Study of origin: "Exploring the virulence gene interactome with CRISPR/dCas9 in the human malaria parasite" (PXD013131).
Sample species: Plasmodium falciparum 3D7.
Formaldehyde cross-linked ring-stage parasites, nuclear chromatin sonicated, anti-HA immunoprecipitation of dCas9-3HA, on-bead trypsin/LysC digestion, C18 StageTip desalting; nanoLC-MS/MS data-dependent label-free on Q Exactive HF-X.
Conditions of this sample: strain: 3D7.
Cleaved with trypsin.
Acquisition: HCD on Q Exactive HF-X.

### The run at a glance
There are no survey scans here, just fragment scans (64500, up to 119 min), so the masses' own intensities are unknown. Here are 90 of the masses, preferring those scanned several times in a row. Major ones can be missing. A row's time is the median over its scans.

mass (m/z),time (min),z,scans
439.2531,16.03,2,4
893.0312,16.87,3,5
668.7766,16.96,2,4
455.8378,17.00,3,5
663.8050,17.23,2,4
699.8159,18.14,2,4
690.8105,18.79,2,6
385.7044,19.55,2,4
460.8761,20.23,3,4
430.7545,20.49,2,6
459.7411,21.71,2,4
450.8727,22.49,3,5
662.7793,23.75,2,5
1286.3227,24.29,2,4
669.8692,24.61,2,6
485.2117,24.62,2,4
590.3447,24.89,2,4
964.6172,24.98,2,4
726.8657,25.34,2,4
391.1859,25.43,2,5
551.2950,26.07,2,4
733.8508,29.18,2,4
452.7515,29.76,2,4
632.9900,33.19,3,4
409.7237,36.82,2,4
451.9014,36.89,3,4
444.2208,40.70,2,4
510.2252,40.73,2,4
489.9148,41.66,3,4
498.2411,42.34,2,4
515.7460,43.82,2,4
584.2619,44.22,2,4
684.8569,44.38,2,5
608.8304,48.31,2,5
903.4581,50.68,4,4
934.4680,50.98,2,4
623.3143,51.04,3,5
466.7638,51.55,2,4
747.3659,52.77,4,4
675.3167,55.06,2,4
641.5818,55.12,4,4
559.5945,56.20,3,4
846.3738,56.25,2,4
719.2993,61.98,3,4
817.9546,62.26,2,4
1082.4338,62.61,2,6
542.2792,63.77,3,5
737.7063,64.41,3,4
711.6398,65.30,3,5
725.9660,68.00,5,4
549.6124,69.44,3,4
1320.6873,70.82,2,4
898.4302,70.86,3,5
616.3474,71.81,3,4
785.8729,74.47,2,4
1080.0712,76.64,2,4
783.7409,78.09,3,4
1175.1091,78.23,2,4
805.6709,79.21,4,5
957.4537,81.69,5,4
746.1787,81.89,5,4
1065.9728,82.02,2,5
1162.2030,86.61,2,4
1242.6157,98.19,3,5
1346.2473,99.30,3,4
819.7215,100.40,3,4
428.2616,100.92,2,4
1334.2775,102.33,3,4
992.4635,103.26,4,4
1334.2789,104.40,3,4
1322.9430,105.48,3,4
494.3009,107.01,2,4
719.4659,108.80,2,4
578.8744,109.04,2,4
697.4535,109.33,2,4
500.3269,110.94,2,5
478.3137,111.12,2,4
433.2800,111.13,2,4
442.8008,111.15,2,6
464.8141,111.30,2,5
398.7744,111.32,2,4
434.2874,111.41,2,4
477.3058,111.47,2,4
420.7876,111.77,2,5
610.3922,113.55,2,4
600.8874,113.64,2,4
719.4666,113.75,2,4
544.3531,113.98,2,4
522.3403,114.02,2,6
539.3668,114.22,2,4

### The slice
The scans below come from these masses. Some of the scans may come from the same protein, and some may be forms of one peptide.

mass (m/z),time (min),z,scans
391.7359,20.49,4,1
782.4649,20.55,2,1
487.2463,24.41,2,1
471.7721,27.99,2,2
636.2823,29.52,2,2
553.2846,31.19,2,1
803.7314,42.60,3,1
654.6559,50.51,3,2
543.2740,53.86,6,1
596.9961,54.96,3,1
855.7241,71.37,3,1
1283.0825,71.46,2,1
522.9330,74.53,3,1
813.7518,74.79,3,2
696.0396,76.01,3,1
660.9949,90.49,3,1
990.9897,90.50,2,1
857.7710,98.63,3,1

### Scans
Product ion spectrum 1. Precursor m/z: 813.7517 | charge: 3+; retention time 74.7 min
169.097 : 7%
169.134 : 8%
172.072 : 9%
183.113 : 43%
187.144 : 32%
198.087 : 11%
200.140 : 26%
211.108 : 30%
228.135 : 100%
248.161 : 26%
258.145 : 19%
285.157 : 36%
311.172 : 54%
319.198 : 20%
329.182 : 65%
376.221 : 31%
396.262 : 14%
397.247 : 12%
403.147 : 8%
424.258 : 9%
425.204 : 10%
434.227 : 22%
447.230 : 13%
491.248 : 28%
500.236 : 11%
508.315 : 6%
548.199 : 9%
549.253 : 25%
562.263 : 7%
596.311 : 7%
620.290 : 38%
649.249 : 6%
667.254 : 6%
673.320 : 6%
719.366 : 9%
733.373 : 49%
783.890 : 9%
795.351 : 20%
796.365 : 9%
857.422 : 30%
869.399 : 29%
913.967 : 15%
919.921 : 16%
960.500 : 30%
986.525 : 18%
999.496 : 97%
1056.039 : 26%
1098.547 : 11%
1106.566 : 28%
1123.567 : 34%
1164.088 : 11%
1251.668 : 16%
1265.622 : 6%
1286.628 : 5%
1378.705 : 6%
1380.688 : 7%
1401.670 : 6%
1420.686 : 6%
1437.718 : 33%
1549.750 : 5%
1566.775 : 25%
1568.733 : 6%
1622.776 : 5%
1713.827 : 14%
Best candidate: LNTIGNLFEGEKYNILEDTQK 99%
Source protein: Plasmodium RESA N-terminal domain-containing protein (PF3D7_0424600, Q8IFM0)
Labelled peaks: 228.14 = b2; 999.50 = y17++; 329.18 = b3; 311.17 = b3-H2O; 733.37 = y6; 620.29 = y5; 285.16 = int. IGN; 1123.57 = y9; 1437.72 = y12; 376.22 = y3; 857.42 = y14++; 960.50 = y8; 211.11 = b2-NH3; 491.25 = y4; 1106.57 = y19++; 1056.04 = y18++; 200.14 = a2; 1566.78 = y13; 258.15 = y2-NH3; 1251.67 = y10; 913.97 = y15++; 1713.83 = y14; 719.37 = y12++; 783.89 = y13++; 172.07 = int. GN; 424.26 = b4-H2O; 596.31 = b6-NH3; 1380.69 = y11; 1420.69 = y12-NH3; 1549.75 = y13-NH3

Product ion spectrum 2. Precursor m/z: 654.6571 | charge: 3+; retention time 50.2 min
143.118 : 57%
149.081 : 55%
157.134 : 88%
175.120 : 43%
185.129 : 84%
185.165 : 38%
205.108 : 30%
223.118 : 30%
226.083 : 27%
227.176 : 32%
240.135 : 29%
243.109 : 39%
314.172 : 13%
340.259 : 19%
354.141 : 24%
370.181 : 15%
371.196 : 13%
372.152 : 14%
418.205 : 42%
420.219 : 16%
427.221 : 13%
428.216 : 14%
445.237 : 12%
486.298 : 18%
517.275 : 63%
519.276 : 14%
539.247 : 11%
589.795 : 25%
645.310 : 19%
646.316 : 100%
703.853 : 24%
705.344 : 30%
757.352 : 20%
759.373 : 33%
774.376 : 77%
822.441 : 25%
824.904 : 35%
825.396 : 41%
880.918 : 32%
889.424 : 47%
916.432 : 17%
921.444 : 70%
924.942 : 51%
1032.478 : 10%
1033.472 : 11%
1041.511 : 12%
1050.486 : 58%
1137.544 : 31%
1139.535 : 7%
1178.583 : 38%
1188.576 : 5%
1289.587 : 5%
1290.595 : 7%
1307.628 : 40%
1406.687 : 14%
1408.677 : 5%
Best candidate: LAENQVEKEFQEVNER 99%
Source protein: Plasmodium RESA N-terminal domain-containing protein (PF3D7_0532300, Q8I3F1)
Labelled peaks: 646.32 = y5; 157.13 = a2; 185.13 = b2; 774.38 = y6; 921.44 = y7; 517.28 = y4; 1050.49 = y8; 924.94 = y15++; 889.42 = y14++; 175.12 = y1; 418.21 = y3; 1307.63 = y10; 243.11 = int. NQ; 1178.58 = y9; 824.90 = y13++; 759.37 = y12-NH3++; 880.92 = y14-NH3++; 589.80 = y9++; 354.14 = int. ENQ-H2O; 703.85 = y11++; 757.35 = y6-NH3; 645.31 = y10-H2O++; 916.43 = y15-NH3++; 1406.69 = y11; 372.15 = int. ENQ; 428.22 = b4; 314.17 = b3; 1033.47 = y8-NH3; 539.25 = b5-NH3; 1032.48 = y8-H2O; 1290.60 = y10-NH3

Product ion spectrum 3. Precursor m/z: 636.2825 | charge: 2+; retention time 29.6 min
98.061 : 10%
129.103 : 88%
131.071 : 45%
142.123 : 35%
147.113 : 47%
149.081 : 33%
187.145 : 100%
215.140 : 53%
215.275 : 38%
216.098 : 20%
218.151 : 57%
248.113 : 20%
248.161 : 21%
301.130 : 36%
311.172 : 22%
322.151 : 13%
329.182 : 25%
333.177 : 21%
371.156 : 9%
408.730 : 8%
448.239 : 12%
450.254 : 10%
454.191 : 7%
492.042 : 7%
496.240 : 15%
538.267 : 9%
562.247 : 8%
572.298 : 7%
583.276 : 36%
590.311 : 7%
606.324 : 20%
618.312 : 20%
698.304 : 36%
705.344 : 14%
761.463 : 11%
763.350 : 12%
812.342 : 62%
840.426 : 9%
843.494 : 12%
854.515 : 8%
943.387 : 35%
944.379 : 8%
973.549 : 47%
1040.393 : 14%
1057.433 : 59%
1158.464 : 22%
Best candidate: LTNMNDSYDAK 99%
Source protein: Ring-exported protein 2 (PF3D7_0936000, Q8I2G0)
Labelled peaks: 187.15 = a2; 129.10 = y1-H2O; 812.34 = y7; 1057.43 = y9; 218.15 = y2; 215.14 = b2; 147.11 = y1; 583.28 = y5; 698.30 = y6; 943.39 = y8; 329.18 = b3; 311.17 = b3-H2O; 1158.46 = y10; 333.18 = y3; 216.10 = int. TN; 496.24 = y4; 1040.39 = y9-NH3

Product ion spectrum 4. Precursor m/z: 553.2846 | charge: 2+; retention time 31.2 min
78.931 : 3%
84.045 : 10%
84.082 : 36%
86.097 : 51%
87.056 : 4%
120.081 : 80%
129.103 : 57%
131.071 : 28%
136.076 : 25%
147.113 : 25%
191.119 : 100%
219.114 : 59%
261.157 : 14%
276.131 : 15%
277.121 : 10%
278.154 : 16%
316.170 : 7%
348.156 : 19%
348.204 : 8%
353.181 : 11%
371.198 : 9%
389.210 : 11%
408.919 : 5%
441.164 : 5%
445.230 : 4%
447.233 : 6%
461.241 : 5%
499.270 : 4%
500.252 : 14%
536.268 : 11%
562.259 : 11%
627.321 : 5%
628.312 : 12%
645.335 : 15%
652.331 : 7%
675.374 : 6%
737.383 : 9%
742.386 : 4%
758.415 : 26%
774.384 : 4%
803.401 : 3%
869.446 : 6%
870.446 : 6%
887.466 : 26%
Best candidate: AFELQQQNK 99%
Source protein: Replication factor C subunit 1 (PF3D7_0219600, O96271)
Labelled peaks: 191.12 = a2; 120.08 = imm(F); 219.11 = b2; 129.10 = y1-H2O; 86.10 = imm(L/I); 84.08 = imm(K-NH3); 887.47 = y7; 758.42 = y6; 147.11 = y1; 348.16 = b3; 645.34 = y5; 500.25 = y4-NH3; 261.16 = y2; 628.31 = y5-NH3; 389.21 = y3; 84.05 = imm(E-H2O); 277.12 = int. FE; 371.20 = y6-NH3++; 870.45 = y7-NH3; 869.45 = y7-H2O; 461.24 = b4; 87.06 = imm(N)

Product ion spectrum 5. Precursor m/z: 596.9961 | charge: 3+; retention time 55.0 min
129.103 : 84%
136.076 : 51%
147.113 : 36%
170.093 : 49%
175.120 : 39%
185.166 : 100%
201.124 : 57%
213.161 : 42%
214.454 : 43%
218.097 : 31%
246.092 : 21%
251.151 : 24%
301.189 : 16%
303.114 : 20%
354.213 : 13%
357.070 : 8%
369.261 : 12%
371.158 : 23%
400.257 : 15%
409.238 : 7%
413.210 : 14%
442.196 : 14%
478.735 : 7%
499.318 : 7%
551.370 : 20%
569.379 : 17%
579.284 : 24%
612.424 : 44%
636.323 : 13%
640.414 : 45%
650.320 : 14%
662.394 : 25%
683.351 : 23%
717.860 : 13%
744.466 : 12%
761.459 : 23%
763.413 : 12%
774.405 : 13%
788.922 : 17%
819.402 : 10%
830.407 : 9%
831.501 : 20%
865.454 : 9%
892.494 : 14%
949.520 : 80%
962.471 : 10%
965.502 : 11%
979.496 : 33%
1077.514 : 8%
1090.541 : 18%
Best candidate: no reliable match
A peptide near this m/z would explain some peaks: NMGMVYVVGPK [z=2] - 147.11 = y1; 246.09 = b2; 301.19 = y3; 303.11 = b3; 400.26 = y4; 761.46 = y7; 892.49 = y8; 949.52 = y9

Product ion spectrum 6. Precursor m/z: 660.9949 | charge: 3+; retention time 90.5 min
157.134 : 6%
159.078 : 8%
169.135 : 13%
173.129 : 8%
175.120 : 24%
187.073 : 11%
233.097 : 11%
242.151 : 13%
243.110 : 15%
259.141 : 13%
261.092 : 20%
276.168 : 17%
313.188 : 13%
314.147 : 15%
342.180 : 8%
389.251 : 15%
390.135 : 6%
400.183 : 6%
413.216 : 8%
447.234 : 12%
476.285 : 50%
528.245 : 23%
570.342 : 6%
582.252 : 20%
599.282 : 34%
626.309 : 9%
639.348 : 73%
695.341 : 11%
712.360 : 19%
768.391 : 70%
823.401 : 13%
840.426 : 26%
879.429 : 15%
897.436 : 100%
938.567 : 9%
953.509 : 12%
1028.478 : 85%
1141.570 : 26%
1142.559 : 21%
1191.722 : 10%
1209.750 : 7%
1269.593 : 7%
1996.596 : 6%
Best candidate: ADVNQAIQIMEEYSITR 99%
Source protein: Replication factor C subunit 1 (PF3D7_0219600, O96271)
Labelled peaks: 897.44 = y7; 1028.48 = y8; 639.35 = y5; 768.39 = y6; 476.29 = y4; 599.28 = b6; 1141.57 = y9; 840.43 = b8; 175.12 = y1; 528.25 = b5; 261.09 = int. ME; 582.25 = b6-NH3; 712.36 = b7; 276.17 = y2; 314.15 = int. NQA; 879.43 = y7-H2O; 389.25 = y3; 243.11 = int. NQ; 313.19 = int. QAI; 259.14 = y2-NH3; 823.40 = b8-NH3; 242.15 = int. IQ; 953.51 = b9; 187.07 = b2; 695.34 = b7-NH3; 233.10 = int. ME-CO; 626.31 = y10-H2O++; 159.08 = a2; 413.22 = int. VNQA; 342.18 = int. VNQ; 400.18 = b4; 390.14 = int. MEE

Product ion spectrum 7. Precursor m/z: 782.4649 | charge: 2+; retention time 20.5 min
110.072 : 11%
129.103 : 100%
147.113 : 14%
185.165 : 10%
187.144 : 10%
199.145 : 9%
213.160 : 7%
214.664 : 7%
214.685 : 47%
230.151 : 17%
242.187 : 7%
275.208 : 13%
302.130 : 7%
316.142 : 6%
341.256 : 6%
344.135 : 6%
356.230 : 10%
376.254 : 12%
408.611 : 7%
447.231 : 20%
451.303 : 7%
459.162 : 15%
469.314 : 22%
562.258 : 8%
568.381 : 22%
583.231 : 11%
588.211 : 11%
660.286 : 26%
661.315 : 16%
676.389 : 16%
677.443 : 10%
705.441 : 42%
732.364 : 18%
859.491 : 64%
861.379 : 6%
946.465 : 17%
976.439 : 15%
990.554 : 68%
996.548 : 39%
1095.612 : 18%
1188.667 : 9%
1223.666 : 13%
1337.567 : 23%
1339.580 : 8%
Best candidate: VLKQVHPETGVTKK 99%
Source protein: Histone H2B (PF3D7_0714000, Q8IBV7)
Labelled peaks: 129.10 = y1-H2O; 859.49 = y8; 705.44 = b6; 996.55 = y9; 469.31 = b4; 568.38 = b5; 1095.61 = y10; 676.39 = y12++; 147.11 = y1; 275.21 = y2; 1223.67 = y11; 376.25 = y3; 110.07 = imm(H); 677.44 = a6; 356.23 = int. KQV; 185.17 = a2; 1188.67 = b11; 213.16 = b2; 451.30 = b4-H2O; 341.26 = b3

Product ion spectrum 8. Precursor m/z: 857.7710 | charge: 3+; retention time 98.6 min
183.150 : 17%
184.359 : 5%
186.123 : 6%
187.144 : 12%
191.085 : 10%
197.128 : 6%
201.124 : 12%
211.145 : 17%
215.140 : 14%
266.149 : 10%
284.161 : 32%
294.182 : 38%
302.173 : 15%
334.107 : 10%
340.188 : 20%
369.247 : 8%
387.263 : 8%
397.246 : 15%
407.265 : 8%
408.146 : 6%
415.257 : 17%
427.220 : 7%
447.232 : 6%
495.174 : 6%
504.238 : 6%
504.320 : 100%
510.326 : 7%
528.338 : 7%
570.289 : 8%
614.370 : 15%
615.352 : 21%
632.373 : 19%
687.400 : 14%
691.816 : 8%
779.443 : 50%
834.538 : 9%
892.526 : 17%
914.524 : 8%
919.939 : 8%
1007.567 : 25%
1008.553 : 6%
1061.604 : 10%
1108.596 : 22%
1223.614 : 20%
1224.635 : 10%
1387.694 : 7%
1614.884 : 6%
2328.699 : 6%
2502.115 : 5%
Best candidate: ITSILQNVDSNYDTDLFQPIFK 99%
Source protein: Alanine--tRNA ligase (PF3D7_1367700, Q8ID31)
Labelled peaks: 504.32 = y4; 779.44 = y6; 294.18 = y2; 284.16 = b3-H2O; 1007.57 = y8; 1108.60 = y9; 615.35 = y5-NH3; 1223.61 = y10; 632.37 = y5; 211.15 = int. PI; 892.53 = y7; 415.26 = b4; 183.15 = int. PI-CO; 302.17 = b3; 397.25 = b4-H2O; 215.14 = b2; 201.12 = int. SI; 187.14 = a2; 407.27 = y3; 387.26 = a4; 510.33 = b5-H2O; 528.34 = b5; 495.17 = int. YDTD; 197.13 = b2-H2O

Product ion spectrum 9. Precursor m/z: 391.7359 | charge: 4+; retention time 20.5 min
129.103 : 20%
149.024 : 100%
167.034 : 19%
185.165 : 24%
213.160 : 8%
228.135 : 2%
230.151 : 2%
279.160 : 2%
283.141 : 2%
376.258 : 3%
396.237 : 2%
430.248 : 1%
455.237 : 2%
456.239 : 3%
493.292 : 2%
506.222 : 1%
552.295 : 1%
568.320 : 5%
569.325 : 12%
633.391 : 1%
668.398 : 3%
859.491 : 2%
The same neutral mass as scan 7, in a different charge state and at about the same time. Recurring here: scan 7's b2, y3 and y8.
Best candidate: VLKQVHPETGVTKK 90%
Source protein: Histone H2B (PF3D7_0714000, Q8IBV7)
Labelled peaks: 185.17 = a2; 129.10 = y1-H2O; 213.16 = b2; 376.26 = y3; 859.49 = y8; 633.39 = y6; 430.25 = y8++

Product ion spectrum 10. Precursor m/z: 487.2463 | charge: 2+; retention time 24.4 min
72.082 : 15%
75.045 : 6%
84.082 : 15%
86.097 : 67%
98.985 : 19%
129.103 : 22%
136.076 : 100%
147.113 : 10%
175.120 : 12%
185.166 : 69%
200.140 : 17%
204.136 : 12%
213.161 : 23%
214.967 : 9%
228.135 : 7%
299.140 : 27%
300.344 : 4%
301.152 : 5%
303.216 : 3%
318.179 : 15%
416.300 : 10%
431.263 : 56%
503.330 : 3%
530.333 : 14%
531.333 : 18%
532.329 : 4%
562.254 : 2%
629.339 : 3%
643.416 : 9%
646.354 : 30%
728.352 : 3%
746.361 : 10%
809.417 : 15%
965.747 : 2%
Best candidate: YYDDLKR as its M+1 isotope 50%; alternatively YYDDIKR as its M+1 isotope 50%
These differ only by I and L, which have the same mass.
Source protein: Plasmodium RESA N-terminal domain-containing protein (PF3D7_0424600, Q8IFM0)
Labelled peaks (best match): 136.08 = imm(Y); 86.10 = imm(L/I); 646.35 = y5; 299.14 = a2; 531.33 = y4; 84.08 = imm(K-NH3); 809.42 = y6; 175.12 = y1; 416.30 = y3; 303.22 = y2

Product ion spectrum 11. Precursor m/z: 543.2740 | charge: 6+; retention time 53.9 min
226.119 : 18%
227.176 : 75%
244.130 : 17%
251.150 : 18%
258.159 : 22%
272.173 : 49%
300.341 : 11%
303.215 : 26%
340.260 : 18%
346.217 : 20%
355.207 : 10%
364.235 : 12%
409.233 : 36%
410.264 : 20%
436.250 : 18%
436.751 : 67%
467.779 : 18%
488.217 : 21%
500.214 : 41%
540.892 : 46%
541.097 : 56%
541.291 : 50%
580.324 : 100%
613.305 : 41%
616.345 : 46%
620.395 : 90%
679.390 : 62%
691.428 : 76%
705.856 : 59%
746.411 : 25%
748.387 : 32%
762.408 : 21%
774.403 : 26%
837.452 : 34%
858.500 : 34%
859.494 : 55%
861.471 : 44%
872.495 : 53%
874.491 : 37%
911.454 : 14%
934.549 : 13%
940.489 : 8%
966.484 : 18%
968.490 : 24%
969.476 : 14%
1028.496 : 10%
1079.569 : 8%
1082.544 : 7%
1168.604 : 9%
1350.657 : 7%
Best candidate: no peptide assigned

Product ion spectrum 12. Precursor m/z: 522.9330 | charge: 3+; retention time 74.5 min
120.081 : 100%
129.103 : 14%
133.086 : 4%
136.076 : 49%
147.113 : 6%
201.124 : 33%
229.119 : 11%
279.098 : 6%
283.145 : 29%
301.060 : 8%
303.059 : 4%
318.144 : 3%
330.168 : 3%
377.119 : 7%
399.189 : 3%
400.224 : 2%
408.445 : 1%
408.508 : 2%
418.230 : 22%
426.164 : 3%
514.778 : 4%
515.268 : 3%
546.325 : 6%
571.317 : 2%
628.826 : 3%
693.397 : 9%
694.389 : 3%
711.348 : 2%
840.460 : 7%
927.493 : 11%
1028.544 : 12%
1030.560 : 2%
Best candidate: FYDITSFFKPSSK 99%
Source protein: Replication factor C subunit 1 (PF3D7_0219600, O96271)
Labelled peaks: 120.08 = imm(F); 136.08 = imm(Y); 201.12 = int. DI-CO; 283.15 = a2; 418.23 = y4; 129.10 = y1-H2O; 1028.54 = y9; 927.49 = y8; 229.12 = int. DI; 693.40 = y6; 840.46 = y7; 147.11 = y1; 279.10 = int. YD; 546.33 = y5; 514.78 = y9++; 330.17 = int. DIT; 628.83 = y11++; 426.16 = b3; 571.32 = y10++; 400.22 = y4-H2O

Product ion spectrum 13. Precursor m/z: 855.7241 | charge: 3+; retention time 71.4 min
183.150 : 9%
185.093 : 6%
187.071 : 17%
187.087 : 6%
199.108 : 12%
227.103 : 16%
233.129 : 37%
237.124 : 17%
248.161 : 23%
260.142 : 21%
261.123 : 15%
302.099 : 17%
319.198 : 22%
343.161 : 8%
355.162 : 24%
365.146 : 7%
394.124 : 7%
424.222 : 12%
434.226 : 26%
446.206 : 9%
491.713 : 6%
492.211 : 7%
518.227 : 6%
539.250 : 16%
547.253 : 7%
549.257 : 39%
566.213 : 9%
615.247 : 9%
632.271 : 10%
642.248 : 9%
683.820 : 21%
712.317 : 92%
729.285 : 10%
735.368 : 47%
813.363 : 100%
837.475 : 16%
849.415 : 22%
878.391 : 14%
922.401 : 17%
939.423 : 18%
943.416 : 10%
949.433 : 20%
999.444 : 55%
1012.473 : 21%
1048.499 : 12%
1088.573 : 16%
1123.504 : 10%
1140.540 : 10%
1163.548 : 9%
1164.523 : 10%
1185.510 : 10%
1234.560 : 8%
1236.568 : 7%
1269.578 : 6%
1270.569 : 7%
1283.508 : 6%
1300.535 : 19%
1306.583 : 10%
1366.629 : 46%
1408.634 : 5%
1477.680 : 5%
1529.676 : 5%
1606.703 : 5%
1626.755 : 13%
Best candidate: YNSNYSPIPYPEQYNPVDYNK 99%
Source protein: Plasmodium RESA N-terminal domain-containing protein (PF3D7_0424600, Q8IFM0)
Labelled peaks: 735.37 = y6; 1366.63 = y11; 355.16 = int. PEQ; 849.42 = y7; 1012.47 = y8; 683.82 = y11++; 939.42 = b8; 922.40 = b8-NH3; 539.25 = y4; 261.12 = y4-H2O++; 1626.76 = y13; 424.22 = y3; 1140.54 = y9; 1123.50 = y9-NH3; 729.29 = b6; 632.27 = int. PEQYN; 642.25 = b5; 492.21 = int. VDYN; 365.15 = b3; 1269.58 = y10; 518.23 = int. YPEQ; 1529.68 = y12

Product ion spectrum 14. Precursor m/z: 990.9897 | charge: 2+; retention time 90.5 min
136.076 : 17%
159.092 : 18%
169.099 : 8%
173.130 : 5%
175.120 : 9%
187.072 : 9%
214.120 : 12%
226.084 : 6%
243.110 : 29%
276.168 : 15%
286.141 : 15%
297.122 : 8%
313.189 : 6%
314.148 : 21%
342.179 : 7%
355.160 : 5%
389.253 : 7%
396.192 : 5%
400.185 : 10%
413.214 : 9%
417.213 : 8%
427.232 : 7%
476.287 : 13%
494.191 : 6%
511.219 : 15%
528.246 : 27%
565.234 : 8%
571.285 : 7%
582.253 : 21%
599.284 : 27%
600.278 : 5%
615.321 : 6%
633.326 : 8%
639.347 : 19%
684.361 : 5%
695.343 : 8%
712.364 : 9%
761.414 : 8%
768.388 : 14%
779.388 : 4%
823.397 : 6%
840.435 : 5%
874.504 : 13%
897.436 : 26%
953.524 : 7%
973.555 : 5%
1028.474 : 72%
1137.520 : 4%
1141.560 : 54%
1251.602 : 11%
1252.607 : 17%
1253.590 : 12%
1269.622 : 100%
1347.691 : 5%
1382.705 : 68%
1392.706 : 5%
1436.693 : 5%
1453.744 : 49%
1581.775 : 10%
The same neutral mass as scan 6, in a different charge state and at about the same time. The peaks in common include scan 6's y2, y3, y4, y5, y6, y7, y8 and y9.
Best candidate: ADVNQAIQIMEEYSITR 99%
Source protein: Replication factor C subunit 1 (PF3D7_0219600, O96271)
Labelled peaks: 1269.62 = y10; 1028.47 = y8; 1382.71 = y11; 1141.56 = y9; 1453.74 = y12; 243.11 = int. NQ; 599.28 = b6; 528.25 = b5; 897.44 = y7; 582.25 = b6-NH3; 314.15 = int. NQA; 639.35 = y5; 136.08 = imm(Y); 1252.61 = y10-NH3; 286.14 = b3; 511.22 = b5-NH3; 276.17 = y2; 768.39 = y6; 476.29 = y4; 214.12 = int. VN; 1251.60 = y10-H2O; 400.19 = b4; 712.36 = b7; 187.07 = b2; 413.21 = int. VNQA; 175.12 = y1; 695.34 = b7-NH3; 571.29 = y9++; 427.23 = int. NQAI; 342.18 = int. VNQ; 389.25 = y3; 823.40 = b8-NH3; 313.19 = int. QAI; 840.44 = b8

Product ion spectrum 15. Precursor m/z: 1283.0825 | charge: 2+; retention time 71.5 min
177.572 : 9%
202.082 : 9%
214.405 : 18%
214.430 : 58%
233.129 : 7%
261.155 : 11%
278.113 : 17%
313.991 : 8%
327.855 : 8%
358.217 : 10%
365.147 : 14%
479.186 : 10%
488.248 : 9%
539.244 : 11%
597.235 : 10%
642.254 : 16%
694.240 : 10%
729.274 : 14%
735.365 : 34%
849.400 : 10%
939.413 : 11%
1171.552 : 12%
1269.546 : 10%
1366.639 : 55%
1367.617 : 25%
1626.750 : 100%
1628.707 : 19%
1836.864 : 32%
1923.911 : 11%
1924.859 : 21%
Same neutral mass as scan 13, in a different charge state and at about the same time. Recurring here: scan 13's b5, b6, b8, y4, y6, y7, y11 and y13.
Best candidate: YNSNYSPIPYPEQYNPVDYNK 99%
Source protein: Plasmodium RESA N-terminal domain-containing protein (PF3D7_0424600, Q8IFM0)
Labelled peaks: 1626.75 = y13; 1366.64 = y11; 735.37 = y6; 1836.86 = y15; 278.11 = b2; 642.25 = b5; 365.15 = b3; 729.27 = b6; 261.16 = y2; 1923.91 = y16; 539.24 = y4; 939.41 = b8; 479.19 = b4; 849.40 = y7; 202.08 = int. NS

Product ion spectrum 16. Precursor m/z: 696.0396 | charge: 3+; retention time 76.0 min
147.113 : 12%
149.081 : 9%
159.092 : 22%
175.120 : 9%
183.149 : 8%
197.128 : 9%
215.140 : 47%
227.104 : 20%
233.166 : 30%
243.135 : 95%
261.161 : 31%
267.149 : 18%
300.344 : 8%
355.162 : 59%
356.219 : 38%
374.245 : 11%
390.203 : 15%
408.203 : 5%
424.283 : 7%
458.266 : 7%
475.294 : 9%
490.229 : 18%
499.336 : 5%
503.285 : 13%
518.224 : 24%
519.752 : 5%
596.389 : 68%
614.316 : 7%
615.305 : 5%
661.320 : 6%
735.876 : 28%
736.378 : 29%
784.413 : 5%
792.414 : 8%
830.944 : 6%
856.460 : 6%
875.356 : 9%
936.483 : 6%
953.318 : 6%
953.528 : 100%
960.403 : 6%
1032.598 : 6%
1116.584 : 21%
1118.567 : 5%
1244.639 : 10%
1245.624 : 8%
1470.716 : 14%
Best candidate: LELFLPEQYPMEPPKVR 99%
Source protein: Ubiquitin-conjugating enzyme E2 N, putative (PF3D7_0527100, Q8I3J4)
Labelled peaks: 953.53 = y8; 243.14 = b2; 596.39 = y5; 355.16 = int. PEQ; 215.14 = a2; 356.22 = b3; 261.16 = int. LF; 233.17 = int. LF-CO; 736.38 = y12++ isotope; 735.88 = y12++; 518.22 = int. PEQY; 1116.58 = y9; 227.10 = int. PE; 390.20 = int. ELF; 1470.72 = y12; 503.29 = b4; 374.25 = int. LFL; 1244.64 = y10; 475.29 = a4; 175.12 = y1; 792.41 = y13++; 614.32 = y10-NH3++; 936.48 = y8-NH3; 856.46 = y7; 499.34 = y4

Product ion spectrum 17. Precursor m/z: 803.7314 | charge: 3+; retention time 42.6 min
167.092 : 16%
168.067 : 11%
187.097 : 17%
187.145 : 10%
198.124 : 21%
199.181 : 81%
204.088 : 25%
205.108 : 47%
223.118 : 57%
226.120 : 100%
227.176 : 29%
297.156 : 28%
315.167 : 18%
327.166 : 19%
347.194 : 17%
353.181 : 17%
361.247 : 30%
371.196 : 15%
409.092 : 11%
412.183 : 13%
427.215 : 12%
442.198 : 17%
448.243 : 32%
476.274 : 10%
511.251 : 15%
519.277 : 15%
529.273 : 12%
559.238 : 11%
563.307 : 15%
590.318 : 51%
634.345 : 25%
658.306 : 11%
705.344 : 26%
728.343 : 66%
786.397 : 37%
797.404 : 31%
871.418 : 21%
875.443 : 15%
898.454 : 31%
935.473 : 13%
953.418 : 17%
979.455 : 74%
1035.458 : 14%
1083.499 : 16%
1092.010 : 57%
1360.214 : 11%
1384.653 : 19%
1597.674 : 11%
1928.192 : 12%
Best candidate: LLPQTDQTQENDKTYASDTIK 99%
Source protein: Replication factor C subunit 1 (PF3D7_0219600, O96271)
Labelled peaks: 199.18 = a2; 979.46 = y17++; 728.34 = y19+++; 1092.01 = y19++; 898.45 = y8; 797.40 = y7; 361.25 = y3; 227.18 = b2; 634.35 = y6; 871.42 = y15++; 327.17 = int. PQT; 1384.65 = y12; 442.20 = int. PQTD; 1083.50 = y19-NH3++; 563.31 = y5; 476.27 = y4

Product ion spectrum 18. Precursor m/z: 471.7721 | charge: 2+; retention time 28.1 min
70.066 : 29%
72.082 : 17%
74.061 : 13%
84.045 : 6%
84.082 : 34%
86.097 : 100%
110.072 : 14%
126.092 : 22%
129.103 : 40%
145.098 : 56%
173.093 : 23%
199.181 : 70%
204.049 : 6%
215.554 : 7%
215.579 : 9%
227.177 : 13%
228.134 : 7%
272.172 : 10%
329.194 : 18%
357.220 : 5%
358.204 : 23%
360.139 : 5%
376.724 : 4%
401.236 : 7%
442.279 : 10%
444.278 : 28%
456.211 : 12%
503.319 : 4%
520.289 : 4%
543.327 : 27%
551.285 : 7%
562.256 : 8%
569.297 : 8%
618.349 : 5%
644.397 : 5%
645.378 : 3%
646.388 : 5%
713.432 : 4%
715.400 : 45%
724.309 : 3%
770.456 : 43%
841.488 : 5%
Best candidate: TAGK(+42.01)TLGPR 90%
Source protein: Histone H2B (PF3D7_0714000, Q8IBV7)
Labelled peaks: 86.10 = imm(L/I); 145.10 = a2; 770.46 = y7; 70.07 = imm(P); 543.33 = y5; 173.09 = b2; 126.09 = imm(K(ac)-NH3); 329.19 = y3; 74.06 = a1; 272.17 = y2; 442.28 = y4; 228.13 = int. GK(+42.01); 841.49 = y8; 357.22 = y6++; 376.72 = y7-H2O++; 713.43 = y6

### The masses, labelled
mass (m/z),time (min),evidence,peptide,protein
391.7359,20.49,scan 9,VLKQVHPETGVTKK,Histone H2B (Q8IBV7)
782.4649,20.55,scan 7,VLKQVHPETGVTKK,Histone H2B (Q8IBV7)
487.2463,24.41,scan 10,YYDDLKR as its M+1 isotope (I or L uncertain),Plasmodium RESA N-terminal domain-containing protein (Q8IFM0)
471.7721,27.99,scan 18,TAGK(+42.01)TLGPR,Histone H2B (Q8IBV7)
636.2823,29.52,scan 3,LTNMNDSYDAK,Ring-exported protein 2 (Q8I2G0)
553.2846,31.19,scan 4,AFELQQQNK,Replication factor C subunit 1 (O96271)
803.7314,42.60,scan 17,LLPQTDQTQENDKTYASDTIK,Replication factor C subunit 1 (O96271)
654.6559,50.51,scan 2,LAENQVEKEFQEVNER,Plasmodium RESA N-terminal domain-containing protein (Q8I3F1)
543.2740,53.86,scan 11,not assigned,-
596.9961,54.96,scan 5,not assigned,-
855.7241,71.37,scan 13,YNSNYSPIPYPEQYNPVDYNK,Plasmodium RESA N-terminal domain-containing protein (Q8IFM0)
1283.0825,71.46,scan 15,YNSNYSPIPYPEQYNPVDYNK,Plasmodium RESA N-terminal domain-containing protein (Q8IFM0)
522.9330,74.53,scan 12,FYDITSFFKPSSK,Replication factor C subunit 1 (O96271)
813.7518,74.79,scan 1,LNTIGNLFEGEKYNILEDTQK,Plasmodium RESA N-terminal domain-containing protein (Q8IFM0)
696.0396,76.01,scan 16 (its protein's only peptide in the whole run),LELFLPEQYPMEPPKVR,"Ubiquitin-conjugating enzyme E2 N, putative (Q8I3J4) (rests on one peptide)"
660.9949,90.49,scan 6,ADVNQAIQIMEEYSITR,Replication factor C subunit 1 (O96271)
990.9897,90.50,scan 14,ADVNQAIQIMEEYSITR,Replication factor C subunit 1 (O96271)
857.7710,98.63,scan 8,ITSILQNVDSNYDTDLFQPIFK,Alanine--tRNA ligase (Q8ID31)

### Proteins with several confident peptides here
- Scans 1, 10, 13 and 15: 3 peptides of Plasmodium RESA N-terminal domain-containing protein (PF3D7_0424600, Q8IFM0). These scans cover residues 122-142, 152-172 and 220-226 of its 309 residues.
- Scans 4, 6, 12, 14 and 17: 4 peptides of Replication factor C subunit 1 (PF3D7_0219600, O96271). These scans cover residues 93-105, 275-283, 297-317 and 776-792 of its 904 residues.
- Scans 7, 9 and 18: 2 peptides of Histone H2B (PF3D7_0714000, Q8IBV7). These scans cover residues 16-24 and 41-54 of its 123 residues.